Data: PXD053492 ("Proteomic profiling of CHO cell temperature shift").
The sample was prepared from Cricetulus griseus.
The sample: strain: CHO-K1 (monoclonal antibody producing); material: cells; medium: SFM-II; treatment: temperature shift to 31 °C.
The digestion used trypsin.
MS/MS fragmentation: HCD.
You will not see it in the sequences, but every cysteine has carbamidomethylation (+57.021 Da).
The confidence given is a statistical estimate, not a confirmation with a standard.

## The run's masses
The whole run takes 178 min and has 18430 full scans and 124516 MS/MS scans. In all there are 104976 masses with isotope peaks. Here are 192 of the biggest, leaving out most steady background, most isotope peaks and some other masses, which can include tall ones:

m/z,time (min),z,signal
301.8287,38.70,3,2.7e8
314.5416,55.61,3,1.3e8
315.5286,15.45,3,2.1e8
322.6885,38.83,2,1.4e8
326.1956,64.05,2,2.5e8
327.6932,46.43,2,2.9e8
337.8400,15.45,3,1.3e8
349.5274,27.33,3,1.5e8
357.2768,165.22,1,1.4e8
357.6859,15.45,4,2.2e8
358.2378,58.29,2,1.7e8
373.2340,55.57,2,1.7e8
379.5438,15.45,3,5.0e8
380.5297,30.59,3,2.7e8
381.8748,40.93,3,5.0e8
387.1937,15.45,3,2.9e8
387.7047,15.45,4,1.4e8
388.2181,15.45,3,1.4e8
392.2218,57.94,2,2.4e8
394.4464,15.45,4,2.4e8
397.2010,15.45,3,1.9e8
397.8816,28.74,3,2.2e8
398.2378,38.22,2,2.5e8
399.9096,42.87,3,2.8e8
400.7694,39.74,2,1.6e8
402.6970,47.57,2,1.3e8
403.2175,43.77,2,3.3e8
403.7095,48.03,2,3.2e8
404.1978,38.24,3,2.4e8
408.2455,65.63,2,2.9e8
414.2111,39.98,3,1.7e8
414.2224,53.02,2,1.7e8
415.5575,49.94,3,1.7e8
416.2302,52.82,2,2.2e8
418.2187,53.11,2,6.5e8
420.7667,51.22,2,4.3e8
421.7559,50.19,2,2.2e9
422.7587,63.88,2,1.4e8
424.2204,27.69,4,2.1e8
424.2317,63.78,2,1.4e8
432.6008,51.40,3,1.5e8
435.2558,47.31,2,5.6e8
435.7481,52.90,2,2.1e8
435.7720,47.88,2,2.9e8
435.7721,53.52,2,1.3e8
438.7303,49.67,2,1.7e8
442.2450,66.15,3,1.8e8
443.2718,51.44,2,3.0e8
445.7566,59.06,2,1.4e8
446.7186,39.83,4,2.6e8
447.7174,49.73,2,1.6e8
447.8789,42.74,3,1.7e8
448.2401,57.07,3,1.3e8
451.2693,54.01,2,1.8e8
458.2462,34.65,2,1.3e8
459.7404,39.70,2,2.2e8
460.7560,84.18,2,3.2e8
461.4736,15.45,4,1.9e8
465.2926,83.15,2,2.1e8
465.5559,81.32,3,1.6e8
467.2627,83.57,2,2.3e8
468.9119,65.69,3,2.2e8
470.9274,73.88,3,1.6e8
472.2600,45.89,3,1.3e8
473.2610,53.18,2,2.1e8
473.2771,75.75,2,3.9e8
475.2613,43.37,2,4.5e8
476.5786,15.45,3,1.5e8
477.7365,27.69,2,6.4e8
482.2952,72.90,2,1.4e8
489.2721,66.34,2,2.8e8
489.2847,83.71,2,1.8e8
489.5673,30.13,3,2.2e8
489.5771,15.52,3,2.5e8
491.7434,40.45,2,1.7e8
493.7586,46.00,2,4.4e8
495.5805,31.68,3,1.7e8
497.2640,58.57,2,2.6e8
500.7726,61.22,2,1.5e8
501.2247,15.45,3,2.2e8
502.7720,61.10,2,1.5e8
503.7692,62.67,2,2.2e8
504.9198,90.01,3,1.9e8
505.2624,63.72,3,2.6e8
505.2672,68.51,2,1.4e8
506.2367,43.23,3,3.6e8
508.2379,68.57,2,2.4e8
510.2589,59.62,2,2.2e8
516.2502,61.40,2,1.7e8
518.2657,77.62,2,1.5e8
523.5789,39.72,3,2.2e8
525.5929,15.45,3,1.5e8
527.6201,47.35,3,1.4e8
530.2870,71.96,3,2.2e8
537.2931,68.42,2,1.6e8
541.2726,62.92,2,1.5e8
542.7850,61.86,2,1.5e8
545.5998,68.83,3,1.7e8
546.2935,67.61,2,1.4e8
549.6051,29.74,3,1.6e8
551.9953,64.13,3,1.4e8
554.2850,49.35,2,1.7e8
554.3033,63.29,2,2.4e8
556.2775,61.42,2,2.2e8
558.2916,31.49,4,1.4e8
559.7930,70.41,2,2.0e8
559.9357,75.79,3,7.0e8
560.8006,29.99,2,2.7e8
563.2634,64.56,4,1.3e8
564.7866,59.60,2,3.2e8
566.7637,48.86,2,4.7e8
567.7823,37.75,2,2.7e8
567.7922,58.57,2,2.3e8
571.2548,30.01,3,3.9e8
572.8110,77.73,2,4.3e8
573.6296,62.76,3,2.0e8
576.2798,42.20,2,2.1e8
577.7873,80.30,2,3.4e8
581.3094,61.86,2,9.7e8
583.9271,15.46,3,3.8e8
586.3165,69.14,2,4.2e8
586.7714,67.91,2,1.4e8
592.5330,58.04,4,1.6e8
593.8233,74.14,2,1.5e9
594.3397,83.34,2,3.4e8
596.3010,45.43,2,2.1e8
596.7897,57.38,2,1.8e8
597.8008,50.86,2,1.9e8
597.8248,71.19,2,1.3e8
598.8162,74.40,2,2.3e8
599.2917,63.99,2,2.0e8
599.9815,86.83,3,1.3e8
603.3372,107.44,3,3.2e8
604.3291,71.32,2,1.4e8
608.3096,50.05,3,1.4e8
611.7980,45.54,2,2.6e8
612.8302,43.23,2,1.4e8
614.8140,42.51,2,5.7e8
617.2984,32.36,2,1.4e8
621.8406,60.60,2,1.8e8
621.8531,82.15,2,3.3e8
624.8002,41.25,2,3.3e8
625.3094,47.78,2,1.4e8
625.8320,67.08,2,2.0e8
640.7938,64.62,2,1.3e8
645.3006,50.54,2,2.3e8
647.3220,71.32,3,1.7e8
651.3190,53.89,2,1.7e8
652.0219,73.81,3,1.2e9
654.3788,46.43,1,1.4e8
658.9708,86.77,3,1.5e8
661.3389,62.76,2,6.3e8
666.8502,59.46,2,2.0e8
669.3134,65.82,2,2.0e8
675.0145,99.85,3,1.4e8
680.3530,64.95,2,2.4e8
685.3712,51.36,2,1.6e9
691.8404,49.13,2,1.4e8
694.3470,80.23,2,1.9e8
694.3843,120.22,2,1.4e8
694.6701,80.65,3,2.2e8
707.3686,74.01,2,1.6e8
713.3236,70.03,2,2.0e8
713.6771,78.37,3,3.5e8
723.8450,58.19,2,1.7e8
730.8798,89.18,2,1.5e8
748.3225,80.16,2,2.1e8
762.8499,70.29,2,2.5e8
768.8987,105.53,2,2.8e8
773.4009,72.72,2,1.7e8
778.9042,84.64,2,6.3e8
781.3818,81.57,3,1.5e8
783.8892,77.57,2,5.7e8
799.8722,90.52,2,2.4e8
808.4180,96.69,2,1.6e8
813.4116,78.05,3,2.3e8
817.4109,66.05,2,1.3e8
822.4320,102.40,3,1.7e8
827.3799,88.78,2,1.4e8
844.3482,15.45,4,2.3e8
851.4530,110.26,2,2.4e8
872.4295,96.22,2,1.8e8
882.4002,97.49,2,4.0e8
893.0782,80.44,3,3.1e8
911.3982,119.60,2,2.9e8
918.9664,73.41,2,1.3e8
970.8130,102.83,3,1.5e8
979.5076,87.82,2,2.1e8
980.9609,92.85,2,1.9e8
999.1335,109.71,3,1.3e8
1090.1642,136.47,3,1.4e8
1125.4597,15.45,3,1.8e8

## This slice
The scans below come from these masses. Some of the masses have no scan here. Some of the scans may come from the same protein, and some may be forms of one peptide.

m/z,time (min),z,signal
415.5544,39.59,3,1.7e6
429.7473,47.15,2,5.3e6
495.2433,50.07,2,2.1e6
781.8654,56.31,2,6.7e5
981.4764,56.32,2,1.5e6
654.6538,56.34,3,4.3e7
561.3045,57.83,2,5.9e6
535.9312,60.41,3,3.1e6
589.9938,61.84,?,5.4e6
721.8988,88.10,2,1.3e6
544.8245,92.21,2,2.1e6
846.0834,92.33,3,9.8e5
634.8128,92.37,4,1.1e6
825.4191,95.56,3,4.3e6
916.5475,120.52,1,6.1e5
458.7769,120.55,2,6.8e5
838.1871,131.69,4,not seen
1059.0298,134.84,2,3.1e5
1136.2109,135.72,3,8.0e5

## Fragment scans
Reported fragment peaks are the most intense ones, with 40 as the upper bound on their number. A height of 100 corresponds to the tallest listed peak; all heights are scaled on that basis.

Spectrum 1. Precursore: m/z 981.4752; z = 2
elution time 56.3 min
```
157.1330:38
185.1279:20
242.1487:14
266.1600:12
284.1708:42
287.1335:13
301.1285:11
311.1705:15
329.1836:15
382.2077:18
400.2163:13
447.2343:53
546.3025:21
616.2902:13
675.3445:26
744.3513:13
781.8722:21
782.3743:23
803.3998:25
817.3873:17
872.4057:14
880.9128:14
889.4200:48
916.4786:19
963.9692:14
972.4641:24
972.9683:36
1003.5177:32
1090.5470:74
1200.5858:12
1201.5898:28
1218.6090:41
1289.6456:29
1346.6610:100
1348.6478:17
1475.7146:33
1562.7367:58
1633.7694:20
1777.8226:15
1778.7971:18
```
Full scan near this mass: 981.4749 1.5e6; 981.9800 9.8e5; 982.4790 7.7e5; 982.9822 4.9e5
Peak labels: 284.1708 = y2 +HK; 447.2343 = y3 +Y; 546.3025 = y4 +V; 675.3445 = y5 +E; 803.3998 = y6 +Q; 916.4786 = y7 +L; 1003.5177 = y8 +S; 1090.5470 = y9 +S; 1218.6090 = y10 +Q; 1289.6456 = y11 +A; 1346.6610 = y12 +G; 1475.7146 = y13 +E; 1562.7367 = y14 +S; 781.8722 = y14^2+; 1633.7694 = y15 +A; 817.3873 = y15^2+; 1777.8226 = y17 +GS; 889.4200 = y17^2+; 185.1279 = b2 +AI; 242.1487 = b3 +G; 329.1836 = b4 +S; 400.2163 = b5 +A; 616.2902 = b7 +SE; 744.3513 = b9 +GA; 872.4057 = b10 +Q; 266.1600 = y2-H2O; 1200.5858 = y10-H2O; 1201.5898 = y10-NH3; 880.9128 = y17-NH3^2+; 311.1705 = b4-H2O; 382.2077 = b5-H2O; 157.1330 = a2; 972.4641 = parent-H2O^2+; 972.9683 = parent-NH3^2+; 287.1335 = internal-AQS; 301.1285 = internal-YH; 782.3743 = y14^2+ iso1
Likeliest peptide: AIGSASEGAQSSLQEVYHK - confident

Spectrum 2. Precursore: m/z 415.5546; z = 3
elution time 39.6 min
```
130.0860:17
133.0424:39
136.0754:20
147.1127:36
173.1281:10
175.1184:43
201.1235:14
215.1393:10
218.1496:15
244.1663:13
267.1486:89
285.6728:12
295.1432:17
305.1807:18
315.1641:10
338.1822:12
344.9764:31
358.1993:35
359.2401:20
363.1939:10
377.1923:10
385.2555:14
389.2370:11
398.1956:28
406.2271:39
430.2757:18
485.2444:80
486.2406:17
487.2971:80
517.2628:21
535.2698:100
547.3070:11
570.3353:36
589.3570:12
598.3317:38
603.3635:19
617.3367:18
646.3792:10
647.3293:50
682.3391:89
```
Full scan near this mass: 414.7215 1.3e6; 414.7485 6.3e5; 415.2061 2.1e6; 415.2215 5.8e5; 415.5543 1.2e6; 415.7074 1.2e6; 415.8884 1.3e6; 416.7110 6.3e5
Peak labels: 175.1184 = y1 +R; 359.2401 = y3 +LA; 430.2757 = y4 +A; 487.2971 = y5 +G; 647.3293 = y6 +C; 485.2444 = b4; 598.3317 = b5 +I; 486.2406 = y9-H2O^2+; 570.3353 = a5; 133.0424 = immonium C(cam)
Likeliest peptide: VRDNICGALAR - confident
Looks chimeric with: FFETSAK/2 at m/z 415.21, with 147.1127 = y1; 218.1496 = y2; 295.1432 = b2; 305.1807 = y3; 406.2271 = y4; 535.2698 = y5; 682.3391 = y6

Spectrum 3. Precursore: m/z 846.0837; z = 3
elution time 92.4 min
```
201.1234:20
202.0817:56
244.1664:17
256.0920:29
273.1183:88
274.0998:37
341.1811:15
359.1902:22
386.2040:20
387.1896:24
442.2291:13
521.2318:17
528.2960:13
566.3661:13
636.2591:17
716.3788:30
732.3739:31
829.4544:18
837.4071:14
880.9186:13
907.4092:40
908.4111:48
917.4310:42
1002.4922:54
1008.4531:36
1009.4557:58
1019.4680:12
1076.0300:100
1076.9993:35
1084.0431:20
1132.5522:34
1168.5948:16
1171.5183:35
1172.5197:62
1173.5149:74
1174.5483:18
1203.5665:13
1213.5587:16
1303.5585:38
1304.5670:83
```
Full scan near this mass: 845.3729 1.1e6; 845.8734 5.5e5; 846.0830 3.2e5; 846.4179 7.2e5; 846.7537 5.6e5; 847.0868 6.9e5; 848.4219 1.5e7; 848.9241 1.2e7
Peak labels: 244.1664 = y2 +PK; 528.2960 = y4 +HF; 1213.5587 = y11; 917.4310 = y17^2+; 1002.4922 = y19^2+ +GL; 1076.0300 = y20^2+ +F; 1132.5522 = y21^2+ +I; 202.0817 = b2 +SN; 273.1183 = b3 +A; 386.2040 = b4 +I; 256.0920 = b3-NH3
Likeliest peptide: SNAIFGLGLLAEHGGCPAQDHFPK - probable
Looks chimeric with: GTDIMYTGTIDCWR/2 at m/z 844.87, with 387.1896 = b4; 521.2318 = y3; 636.2591 = y4; 907.4092 = y7; 1008.4531 = y8; 1171.5183 = y9

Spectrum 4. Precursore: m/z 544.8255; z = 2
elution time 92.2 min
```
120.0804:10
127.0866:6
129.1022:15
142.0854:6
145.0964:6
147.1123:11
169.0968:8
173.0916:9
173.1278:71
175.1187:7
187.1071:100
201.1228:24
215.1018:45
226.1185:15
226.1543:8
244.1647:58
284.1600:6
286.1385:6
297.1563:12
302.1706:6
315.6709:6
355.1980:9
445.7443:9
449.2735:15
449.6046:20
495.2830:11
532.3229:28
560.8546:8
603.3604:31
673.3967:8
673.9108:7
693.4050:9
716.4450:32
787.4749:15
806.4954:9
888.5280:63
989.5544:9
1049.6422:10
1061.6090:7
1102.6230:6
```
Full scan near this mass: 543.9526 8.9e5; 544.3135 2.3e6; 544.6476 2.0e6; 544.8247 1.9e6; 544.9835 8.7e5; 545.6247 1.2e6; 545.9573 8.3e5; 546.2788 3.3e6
Peak labels: 175.1187 = y1 +R; 532.3229 = y4 +PFL; 603.3604 = y5 +A; 716.4450 = y6 +L; 787.4749 = y7 +A; 888.5280 = y8 +T; 201.1228 = b2 +TV; 302.1706 = b3 +T; 284.1600 = b3-H2O; 355.1980 = b4-H2O; 173.1278 = a2; 145.0964 = internal-TA-CO; 169.0968 = internal-AP; 173.0916 = internal-TA; 120.0804 = immonium F
Likeliest peptide: TVTALAPFLR - confident

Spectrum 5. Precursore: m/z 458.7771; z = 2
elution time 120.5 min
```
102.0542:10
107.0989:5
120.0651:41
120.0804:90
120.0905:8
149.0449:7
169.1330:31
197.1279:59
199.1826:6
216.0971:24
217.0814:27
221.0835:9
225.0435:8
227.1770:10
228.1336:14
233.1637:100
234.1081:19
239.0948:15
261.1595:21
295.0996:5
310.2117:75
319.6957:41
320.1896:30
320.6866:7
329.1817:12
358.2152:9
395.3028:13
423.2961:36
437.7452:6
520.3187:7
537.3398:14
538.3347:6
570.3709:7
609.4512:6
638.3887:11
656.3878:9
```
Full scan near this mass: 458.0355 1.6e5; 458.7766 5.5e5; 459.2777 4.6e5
Peak labels: 120.0651 = y1 +T; 234.1081 = y2 +N; 656.3878 = y6; 261.1595 = b2 +LF; 358.2152 = b3 +P; 570.3709 = b5 +VL; 102.0542 = y1-H2O; 216.0971 = y2-H2O; 217.0814 = y2-NH3; 329.1817 = y3-H2O; 638.3887 = y6-H2O; 233.1637 = a2; 169.1330 = internal-PV-CO; 197.1279 = internal-PV; 227.1770 = internal-LL; 228.1336 = internal-LN; 310.2117 = internal-PVL; 423.2961 = internal-PVLL; 537.3398 = internal-PVLLN; 120.0804 = immonium F
Likeliest peptide: LFPVLLNT - confident

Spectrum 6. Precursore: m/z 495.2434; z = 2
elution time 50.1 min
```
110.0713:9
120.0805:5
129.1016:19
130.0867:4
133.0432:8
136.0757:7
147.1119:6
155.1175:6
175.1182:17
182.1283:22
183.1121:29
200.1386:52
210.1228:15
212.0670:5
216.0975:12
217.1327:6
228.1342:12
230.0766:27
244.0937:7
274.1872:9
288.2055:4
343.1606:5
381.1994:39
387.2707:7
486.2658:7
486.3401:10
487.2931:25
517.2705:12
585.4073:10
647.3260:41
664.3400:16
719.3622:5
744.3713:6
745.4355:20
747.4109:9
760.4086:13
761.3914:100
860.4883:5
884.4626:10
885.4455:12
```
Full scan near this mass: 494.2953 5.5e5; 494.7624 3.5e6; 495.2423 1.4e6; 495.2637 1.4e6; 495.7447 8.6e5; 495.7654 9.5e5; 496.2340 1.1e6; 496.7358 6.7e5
Against scan 2, the neutral mass is about 255.17 Da lighter. Recurring here: scan 2's y1, y5 and y6. Moved by the same mass: that scan's b4 to 230.0766 (b2 here), b5 to 343.1606 (b3 here).
Peak labels: 175.1182 = y1 +R; 487.2931 = y5; 647.3260 = y6 +C; 760.4086 = y7 +I; 230.0766 = b2 +DN; 343.1606 = b3 +I; 212.0670 = b2-H2O; 133.0432 = immonium C(cam)
Likeliest peptide: DNICGALAR - confident

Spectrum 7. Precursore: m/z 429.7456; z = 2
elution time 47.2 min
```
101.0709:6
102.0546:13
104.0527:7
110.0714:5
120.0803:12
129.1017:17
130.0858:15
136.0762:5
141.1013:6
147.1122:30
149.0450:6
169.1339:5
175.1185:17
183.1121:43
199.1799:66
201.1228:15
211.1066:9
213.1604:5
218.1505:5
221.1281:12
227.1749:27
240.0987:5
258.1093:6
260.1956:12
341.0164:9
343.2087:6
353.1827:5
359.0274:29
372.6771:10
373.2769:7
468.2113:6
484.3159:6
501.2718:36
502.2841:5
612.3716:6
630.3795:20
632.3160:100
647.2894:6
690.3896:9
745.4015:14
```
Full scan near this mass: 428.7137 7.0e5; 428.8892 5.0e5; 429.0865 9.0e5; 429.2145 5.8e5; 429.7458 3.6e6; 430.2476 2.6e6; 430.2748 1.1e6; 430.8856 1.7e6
Peak labels: 175.1185 = y1 +R; 343.2087 = y3 +PA; 501.2718 = y5 +AS; 632.3160 = y6 +M; 745.4015 = y7 +L; 227.1749 = b2 +LL; 199.1799 = a2; 104.0527 = immonium M
Likeliest peptide: LLMASPAR - probable

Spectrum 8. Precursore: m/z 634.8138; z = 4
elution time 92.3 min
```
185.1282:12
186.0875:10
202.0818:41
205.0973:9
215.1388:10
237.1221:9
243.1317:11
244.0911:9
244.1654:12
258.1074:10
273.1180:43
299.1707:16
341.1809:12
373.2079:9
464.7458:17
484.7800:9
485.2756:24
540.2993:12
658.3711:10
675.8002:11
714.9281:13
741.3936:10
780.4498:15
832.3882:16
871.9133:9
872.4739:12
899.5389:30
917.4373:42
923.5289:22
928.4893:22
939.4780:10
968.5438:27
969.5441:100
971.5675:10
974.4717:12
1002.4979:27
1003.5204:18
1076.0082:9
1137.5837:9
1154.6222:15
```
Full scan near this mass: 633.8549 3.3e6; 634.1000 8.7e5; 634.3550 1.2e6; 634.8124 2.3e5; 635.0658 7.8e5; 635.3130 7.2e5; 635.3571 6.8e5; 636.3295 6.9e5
The same neutral mass as scan 3, at another charge and at about the same time. Shared peaks include scan 3's b2, b3, y2, y17^2+, y19^2+ and y20^2+.
Peak labels: 244.1654 = y2 +PK; 939.4780 = y8; 675.8002 = y12^2+; 832.3882 = y15^2+ +LAE; 917.4373 = y17^2+ +GL; 1002.4979 = y19^2+ +GL; 1076.0082 = y20^2+ +F; 202.0818 = b2 +SN; 273.1180 = b3 +A; 968.5438 = b10-H2O; 969.5441 = b10-NH3; 185.1282 = internal-AI; 186.0875 = internal-NA; 205.0973 = internal-FG; 244.0911 = internal-QD; 299.1707 = internal-NAI
Likeliest peptide: SNAIFGLGLLAEHGGCPAQDHFPK - probable

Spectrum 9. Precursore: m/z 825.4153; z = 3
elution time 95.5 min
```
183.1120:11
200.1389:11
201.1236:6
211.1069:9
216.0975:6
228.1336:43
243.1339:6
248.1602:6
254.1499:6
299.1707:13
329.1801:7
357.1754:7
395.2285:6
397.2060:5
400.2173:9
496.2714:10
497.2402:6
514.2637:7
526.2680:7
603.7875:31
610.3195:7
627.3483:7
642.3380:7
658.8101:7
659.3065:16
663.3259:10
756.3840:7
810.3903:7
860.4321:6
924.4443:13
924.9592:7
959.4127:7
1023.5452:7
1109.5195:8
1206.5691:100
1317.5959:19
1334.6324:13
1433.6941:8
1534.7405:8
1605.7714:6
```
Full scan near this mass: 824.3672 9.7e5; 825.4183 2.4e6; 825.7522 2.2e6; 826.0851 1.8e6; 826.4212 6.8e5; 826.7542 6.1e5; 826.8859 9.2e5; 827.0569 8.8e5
Peak labels: 248.1602 = y2 +TK; 395.2285 = y3 +F; 526.2680 = y4 +M; 663.3259 = y5 +H; 810.3903 = y6 +F; 924.4443 = y7 +N; 1109.5195 = y9 +GQ; 1206.5691 = y10 +P; 603.7875 = y10^2+; 1334.6324 = y11 +Q; 1433.6941 = y12 +V; 1534.7405 = y13 +T; 1605.7714 = y14 +A; 228.1336 = b2 +LN; 299.1707 = b3 +A; 400.2173 = b4 +T; 514.2637 = b5 +N; 627.3483 = b6 +I; 756.3840 = b7 +E; 1317.5959 = y11-NH3; 658.8101 = y11-H2O^2+; 659.3065 = y11-NH3^2+; 211.1069 = b2-NH3; 497.2402 = b5-NH3; 610.3195 = b6-NH3; 1023.5452 = b10-H2O; 200.1389 = a2; 183.1120 = internal-TV-H2O; 201.1236 = internal-TV; 216.0975 = internal-TN; 243.1339 = internal-IE; 329.1801 = internal-TNI; 357.1754 = internal-NIE
Likeliest peptide: LNATNIELATVQPGQNFHMFTK - confident

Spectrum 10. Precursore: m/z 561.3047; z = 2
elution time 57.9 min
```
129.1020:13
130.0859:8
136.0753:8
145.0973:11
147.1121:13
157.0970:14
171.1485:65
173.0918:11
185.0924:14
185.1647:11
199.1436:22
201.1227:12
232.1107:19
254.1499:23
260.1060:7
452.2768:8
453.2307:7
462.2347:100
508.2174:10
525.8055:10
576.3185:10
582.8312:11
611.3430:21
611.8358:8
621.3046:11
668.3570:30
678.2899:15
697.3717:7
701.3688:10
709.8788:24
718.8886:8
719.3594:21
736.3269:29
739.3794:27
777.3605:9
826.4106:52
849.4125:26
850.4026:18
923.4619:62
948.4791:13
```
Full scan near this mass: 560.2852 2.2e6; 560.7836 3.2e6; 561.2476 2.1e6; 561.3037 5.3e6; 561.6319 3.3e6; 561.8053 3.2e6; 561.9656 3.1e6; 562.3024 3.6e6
Peak labels: 147.1121 = y1 +K; 576.3185 = y5; 739.3794 = y6 +Y; 826.4106 = y7 +S; 923.4619 = y8 +P; 462.2347 = y8^2+; 199.1436 = b2 +VV; 129.1020 = y1-H2O; 130.0859 = y1-NH3; 453.2307 = y8-H2O^2+; 171.1485 = a2; 157.0970 = internal-PS-CO; 185.0924 = internal-PS; 232.1107 = internal-MQ-CO; 260.1060 = internal-MQ; 678.2899 = internal-PSYMQA; 136.0753 = immonium Y
Likeliest peptide: VVPSYMQAVK - confident
Looks chimeric with: ATVLDLSCNK/2 at m/z 560.78, with 173.0918 = b2; 508.2174 = y4; 621.3046 = y5; 736.3269 = y6; 849.4125 = y7; 948.4791 = y8

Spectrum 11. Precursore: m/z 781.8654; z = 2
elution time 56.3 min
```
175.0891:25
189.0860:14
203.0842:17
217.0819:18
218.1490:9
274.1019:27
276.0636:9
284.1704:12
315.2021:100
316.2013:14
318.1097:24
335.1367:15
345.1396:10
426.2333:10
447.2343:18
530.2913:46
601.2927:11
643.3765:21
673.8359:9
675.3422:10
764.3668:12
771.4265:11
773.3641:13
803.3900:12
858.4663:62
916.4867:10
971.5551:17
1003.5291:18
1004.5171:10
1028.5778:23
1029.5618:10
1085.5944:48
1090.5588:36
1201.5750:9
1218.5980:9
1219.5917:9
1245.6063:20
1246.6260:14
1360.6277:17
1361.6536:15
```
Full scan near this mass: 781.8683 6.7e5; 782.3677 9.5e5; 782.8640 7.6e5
Compared with scan 1, the neutral mass is about 399.22 Da lighter. Shared peaks include scan 1's y2, y3, y5, y7, y8, y9 and y10. Moved by the same mass: that scan's b9 to 345.1396 (b4 here).
Peak labels: 284.1704 = y2 +HK; 447.2343 = y3 +Y; 675.3422 = y5 +EV; 916.4867 = y7 +LQ; 1003.5291 = y8 +S; 1090.5588 = y9 +S; 1218.5980 = y10 +Q; 673.8359 = y12^2+ +GA; 217.0819 = b2 +SE; 274.1019 = b3 +G; 345.1396 = b4 +A; 1201.5750 = y10-NH3; 601.2927 = y10-NH3^2+; 189.0860 = a2; 773.3641 = parent-NH3^2+; 1219.5917 = y10 iso1
Likeliest peptide: SEGAQSSLQEVYHK - probable

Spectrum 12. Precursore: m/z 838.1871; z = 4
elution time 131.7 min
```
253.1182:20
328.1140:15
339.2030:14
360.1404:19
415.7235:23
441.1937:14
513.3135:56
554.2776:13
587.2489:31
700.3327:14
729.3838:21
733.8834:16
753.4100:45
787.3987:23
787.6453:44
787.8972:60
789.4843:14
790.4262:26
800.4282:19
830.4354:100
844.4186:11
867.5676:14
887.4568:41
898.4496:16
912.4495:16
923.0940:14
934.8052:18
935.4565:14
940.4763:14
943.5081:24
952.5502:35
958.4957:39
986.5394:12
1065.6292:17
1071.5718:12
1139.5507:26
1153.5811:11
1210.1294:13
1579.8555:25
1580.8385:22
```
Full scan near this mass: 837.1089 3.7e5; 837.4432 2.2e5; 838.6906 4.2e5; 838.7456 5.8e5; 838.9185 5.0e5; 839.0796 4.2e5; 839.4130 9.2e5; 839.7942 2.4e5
Peak labels: 513.3135 = y4; 729.3838 = y6 +TD; 800.4282 = y7 +A; 887.4568 = y8 +S; 958.4957 = y9 +A; 1071.5718 = y10 +L; 733.8834 = b14^2+; 1579.8555 = b15 +L; 790.4262 = b15^2+; 940.4763 = y9-H2O; 830.4354 = b16-NH3^2+; 339.2030 = internal-PQI; 587.2489 = internal-PTLCD; 700.3327 = internal-PTLCDL
Likeliest peptide: ATEQLQTALRDPAALPTLCDLLASATDPQIR - probable

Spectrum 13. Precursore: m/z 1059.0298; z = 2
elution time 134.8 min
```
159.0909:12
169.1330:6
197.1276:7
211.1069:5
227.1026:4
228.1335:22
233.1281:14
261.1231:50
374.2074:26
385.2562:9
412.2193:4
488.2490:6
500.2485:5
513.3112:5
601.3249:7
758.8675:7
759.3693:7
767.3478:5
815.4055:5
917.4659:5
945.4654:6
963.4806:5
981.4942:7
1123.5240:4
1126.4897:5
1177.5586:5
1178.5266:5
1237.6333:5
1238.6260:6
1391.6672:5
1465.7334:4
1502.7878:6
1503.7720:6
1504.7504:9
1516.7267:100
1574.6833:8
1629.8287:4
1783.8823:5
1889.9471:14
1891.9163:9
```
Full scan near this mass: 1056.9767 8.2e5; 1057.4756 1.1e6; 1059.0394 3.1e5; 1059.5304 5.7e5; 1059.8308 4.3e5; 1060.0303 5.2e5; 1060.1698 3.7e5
Peak labels: 385.2562 = y3 +PLR; 513.3112 = y4 +Q; 917.4659 = y7 +CML; 1177.5586 = y9 +ME; 1516.7267 = y12 +PEL; 758.8675 = y12^2+; 1629.8287 = y13 +I; 815.4055 = y13^2+; 1889.9471 = y15 +PY; 945.4654 = y15^2+; 228.1335 = b2 +VQ; 488.2490 = b4 +PY; 601.3249 = b5 +I; 211.1069 = b2-NH3; 227.1026 = internal-PE; 233.1281 = internal-PY-CO; 261.1231 = internal-PY; 374.2074 = internal-PYI; 759.3693 = y12^2+ iso1
Likeliest peptide: VQPYIPELMECMLQPLR - probable

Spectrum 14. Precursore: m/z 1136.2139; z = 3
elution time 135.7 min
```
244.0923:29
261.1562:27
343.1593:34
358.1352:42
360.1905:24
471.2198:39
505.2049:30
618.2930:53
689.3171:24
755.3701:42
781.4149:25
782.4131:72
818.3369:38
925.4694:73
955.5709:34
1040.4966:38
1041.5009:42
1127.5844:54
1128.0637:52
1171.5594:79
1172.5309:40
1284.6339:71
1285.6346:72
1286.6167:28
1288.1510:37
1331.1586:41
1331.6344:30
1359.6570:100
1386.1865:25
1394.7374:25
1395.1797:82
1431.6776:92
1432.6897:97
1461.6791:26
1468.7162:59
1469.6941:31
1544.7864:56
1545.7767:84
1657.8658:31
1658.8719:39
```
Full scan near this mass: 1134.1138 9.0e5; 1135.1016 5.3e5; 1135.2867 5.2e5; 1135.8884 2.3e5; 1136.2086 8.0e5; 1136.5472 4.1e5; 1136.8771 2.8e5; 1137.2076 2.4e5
Peak labels: 261.1562 = y2 +NK; 755.3701 = y6; 925.4694 = y8 +GL; 1040.4966 = y9 +D; 1171.5594 = y10 +M; 1284.6339 = y11 +L; 1431.6776 = y12 +F; 1544.7864 = y13 +L; 1657.8658 = y14 +L; 1331.1586 = y23^2+; 1359.6570 = y24^2+ +G; 1468.7162 = y26^2+ +FA; 343.1593 = b3 +IND; 471.2198 = b4 +Q; 618.2930 = b5 +F; 689.3171 = b6 +A; 1395.1797 = b25^2+; 1386.1865 = y25-H2O^2+; 244.0923 = internal-DQ; 358.1352 = internal-NDQ; 505.2049 = internal-NDQF; 1041.5009 = y9 iso1; 1285.6346 = y11 iso1; 1432.6897 = y12 iso1; 1545.7767 = y13 iso1; 1658.8719 = y14 iso1
Likeliest peptide: INDQFAGSSQQDSQ[Deamidated]ELLLFLMDGLHEDLNK - unlikely; INDQFAGSSQQ[Deamidated]DSQELLLFLMDGLHEDLNK - unlikely; INDQFAGSSQ[Deamidated]QDSQELLLFLMDGLHEDLNK - unlikely
The site of the modification is ambiguous.

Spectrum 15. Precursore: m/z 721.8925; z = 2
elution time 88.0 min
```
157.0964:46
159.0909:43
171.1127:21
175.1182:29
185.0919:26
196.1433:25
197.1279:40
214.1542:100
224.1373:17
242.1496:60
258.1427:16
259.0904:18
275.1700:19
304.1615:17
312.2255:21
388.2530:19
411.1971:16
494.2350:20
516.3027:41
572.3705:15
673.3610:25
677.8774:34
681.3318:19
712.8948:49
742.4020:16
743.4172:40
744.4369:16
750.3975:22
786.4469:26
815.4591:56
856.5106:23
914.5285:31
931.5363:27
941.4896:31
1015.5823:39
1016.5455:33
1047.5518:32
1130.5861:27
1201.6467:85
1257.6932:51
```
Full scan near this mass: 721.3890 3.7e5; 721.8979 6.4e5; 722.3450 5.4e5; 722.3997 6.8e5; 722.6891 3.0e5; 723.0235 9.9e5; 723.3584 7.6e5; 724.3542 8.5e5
Peak labels: 275.1700 = y2 +QK; 388.2530 = y3 +I; 572.3705 = y5 +AL; 815.4591 = y7 +NE; 914.5285 = y8 +V; 1015.5823 = y9 +T; 1201.6467 = y10 +W; 242.1496 = b2 +QI; 258.1427 = y2-NH3; 224.1373 = b2-H2O; 411.1971 = b3-NH3; 214.1542 = a2; 712.8948 = parent-H2O^2+; 159.0909 = immonium W
Likeliest peptide: QIWTVNEALIQK - probable
Looks chimeric with: SPPLNFLSSPVQR/2 at m/z 721.39, with 175.1182 = y1; 185.0919 = b2; 673.3610 = y6; 786.4469 = y7; 1047.5518 = y9; 1257.6932 = y11

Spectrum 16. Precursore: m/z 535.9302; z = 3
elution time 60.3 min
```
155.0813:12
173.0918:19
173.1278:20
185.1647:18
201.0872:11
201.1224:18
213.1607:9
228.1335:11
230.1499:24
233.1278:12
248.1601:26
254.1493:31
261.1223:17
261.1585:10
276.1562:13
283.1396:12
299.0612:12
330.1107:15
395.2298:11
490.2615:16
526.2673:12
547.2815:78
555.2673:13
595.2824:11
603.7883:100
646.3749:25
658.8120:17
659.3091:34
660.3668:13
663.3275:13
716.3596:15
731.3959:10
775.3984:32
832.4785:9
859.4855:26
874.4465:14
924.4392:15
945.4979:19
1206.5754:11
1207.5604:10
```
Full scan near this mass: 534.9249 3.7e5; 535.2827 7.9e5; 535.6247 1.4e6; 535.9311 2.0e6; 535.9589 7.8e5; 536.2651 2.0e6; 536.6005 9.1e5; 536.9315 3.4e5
Relative to scan 9, the neutral mass is about 868.46 Da lighter. The peaks in common include that scan's y2, y3, y4, y5, y7, y10 and y10^2+.
Peak labels: 248.1601 = y2 +TK; 395.2298 = y3 +F; 526.2673 = y4 +M; 663.3275 = y5 +H; 924.4392 = y7 +NF; 555.2673 = y9^2+ +GQ; 1206.5754 = y10 +P; 603.7883 = y10^2+; 173.0918 = b2 +AT; 230.1499 = y2-H2O; 595.2824 = y10-NH3^2+; 658.8120 = y11-H2O^2+; 659.3091 = y11-NH3^2+; 155.0813 = b2-H2O; 254.1493 = b3-H2O; 173.1278 = internal-TV-CO; 201.1224 = internal-TV; 228.1335 = internal-VQ; 283.1396 = internal-QPG
Likeliest peptide: ATVQPGQNFHMFTK - confident

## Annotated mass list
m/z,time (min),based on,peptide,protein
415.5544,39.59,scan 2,VRDNICGALAR,Ipo4
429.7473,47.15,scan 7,LLMASPAR,Ipo4
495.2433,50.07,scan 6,DNICGALAR,Ipo4
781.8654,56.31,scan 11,SEGAQSSLQEVYHK,Psma5
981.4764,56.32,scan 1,AIGSASEGAQSSLQEVYHK,Psma5
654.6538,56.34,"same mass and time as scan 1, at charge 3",AIGSASEGAQSSLQEVYHK,Psma5
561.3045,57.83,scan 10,VVPSYMQAVK,Ipo4
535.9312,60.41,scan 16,ATVQPGQNFHMFTK,Psma5
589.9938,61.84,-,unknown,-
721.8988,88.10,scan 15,QIWTVNEALIQK,Herc4
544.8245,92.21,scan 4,TVTALAPFLR,Ipo4
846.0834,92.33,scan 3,SNAIFGLGLLAEHGGCPAQDHFPK,Ipo4
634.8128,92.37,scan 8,SNAIFGLGLLAEHGGCPAQDHFPK,Ipo4
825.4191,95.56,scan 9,LNATNIELATVQPGQNFHMFTK,Psma5
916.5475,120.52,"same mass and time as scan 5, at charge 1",LFPVLLNT,Ipo4
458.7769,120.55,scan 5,LFPVLLNT,Ipo4
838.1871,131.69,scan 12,ATEQLQTALRDPAALPTLCDLLASATDPQIR,Ipo4
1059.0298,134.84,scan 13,VQPYIPELMECMLQPLR,Ipo4
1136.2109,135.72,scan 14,INDQFAGSSQQDSQ[Deamidated]ELLLFLMDGLHEDLNK (only a guess),"Usp8, if the peptide is right"

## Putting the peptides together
- Scans 1, 9, 11 and 16: 4 peptides of Proteasome subunit alpha type (Psma5, A0A061IPM3). These scans cover residues 169-187 and 210-231 of its 241 residues.
- Scans 2, 3, 4, 5, 6, 7, 8, 10, 12 and 13: 9 peptides of Importin-4 isoform X1 (Ipo4, A0A9J7HGI5). These scans cover residues 24-54, 183-192, 473-489, 751-760, 900-907, 917-940 and 957-975 of its 1114 residues.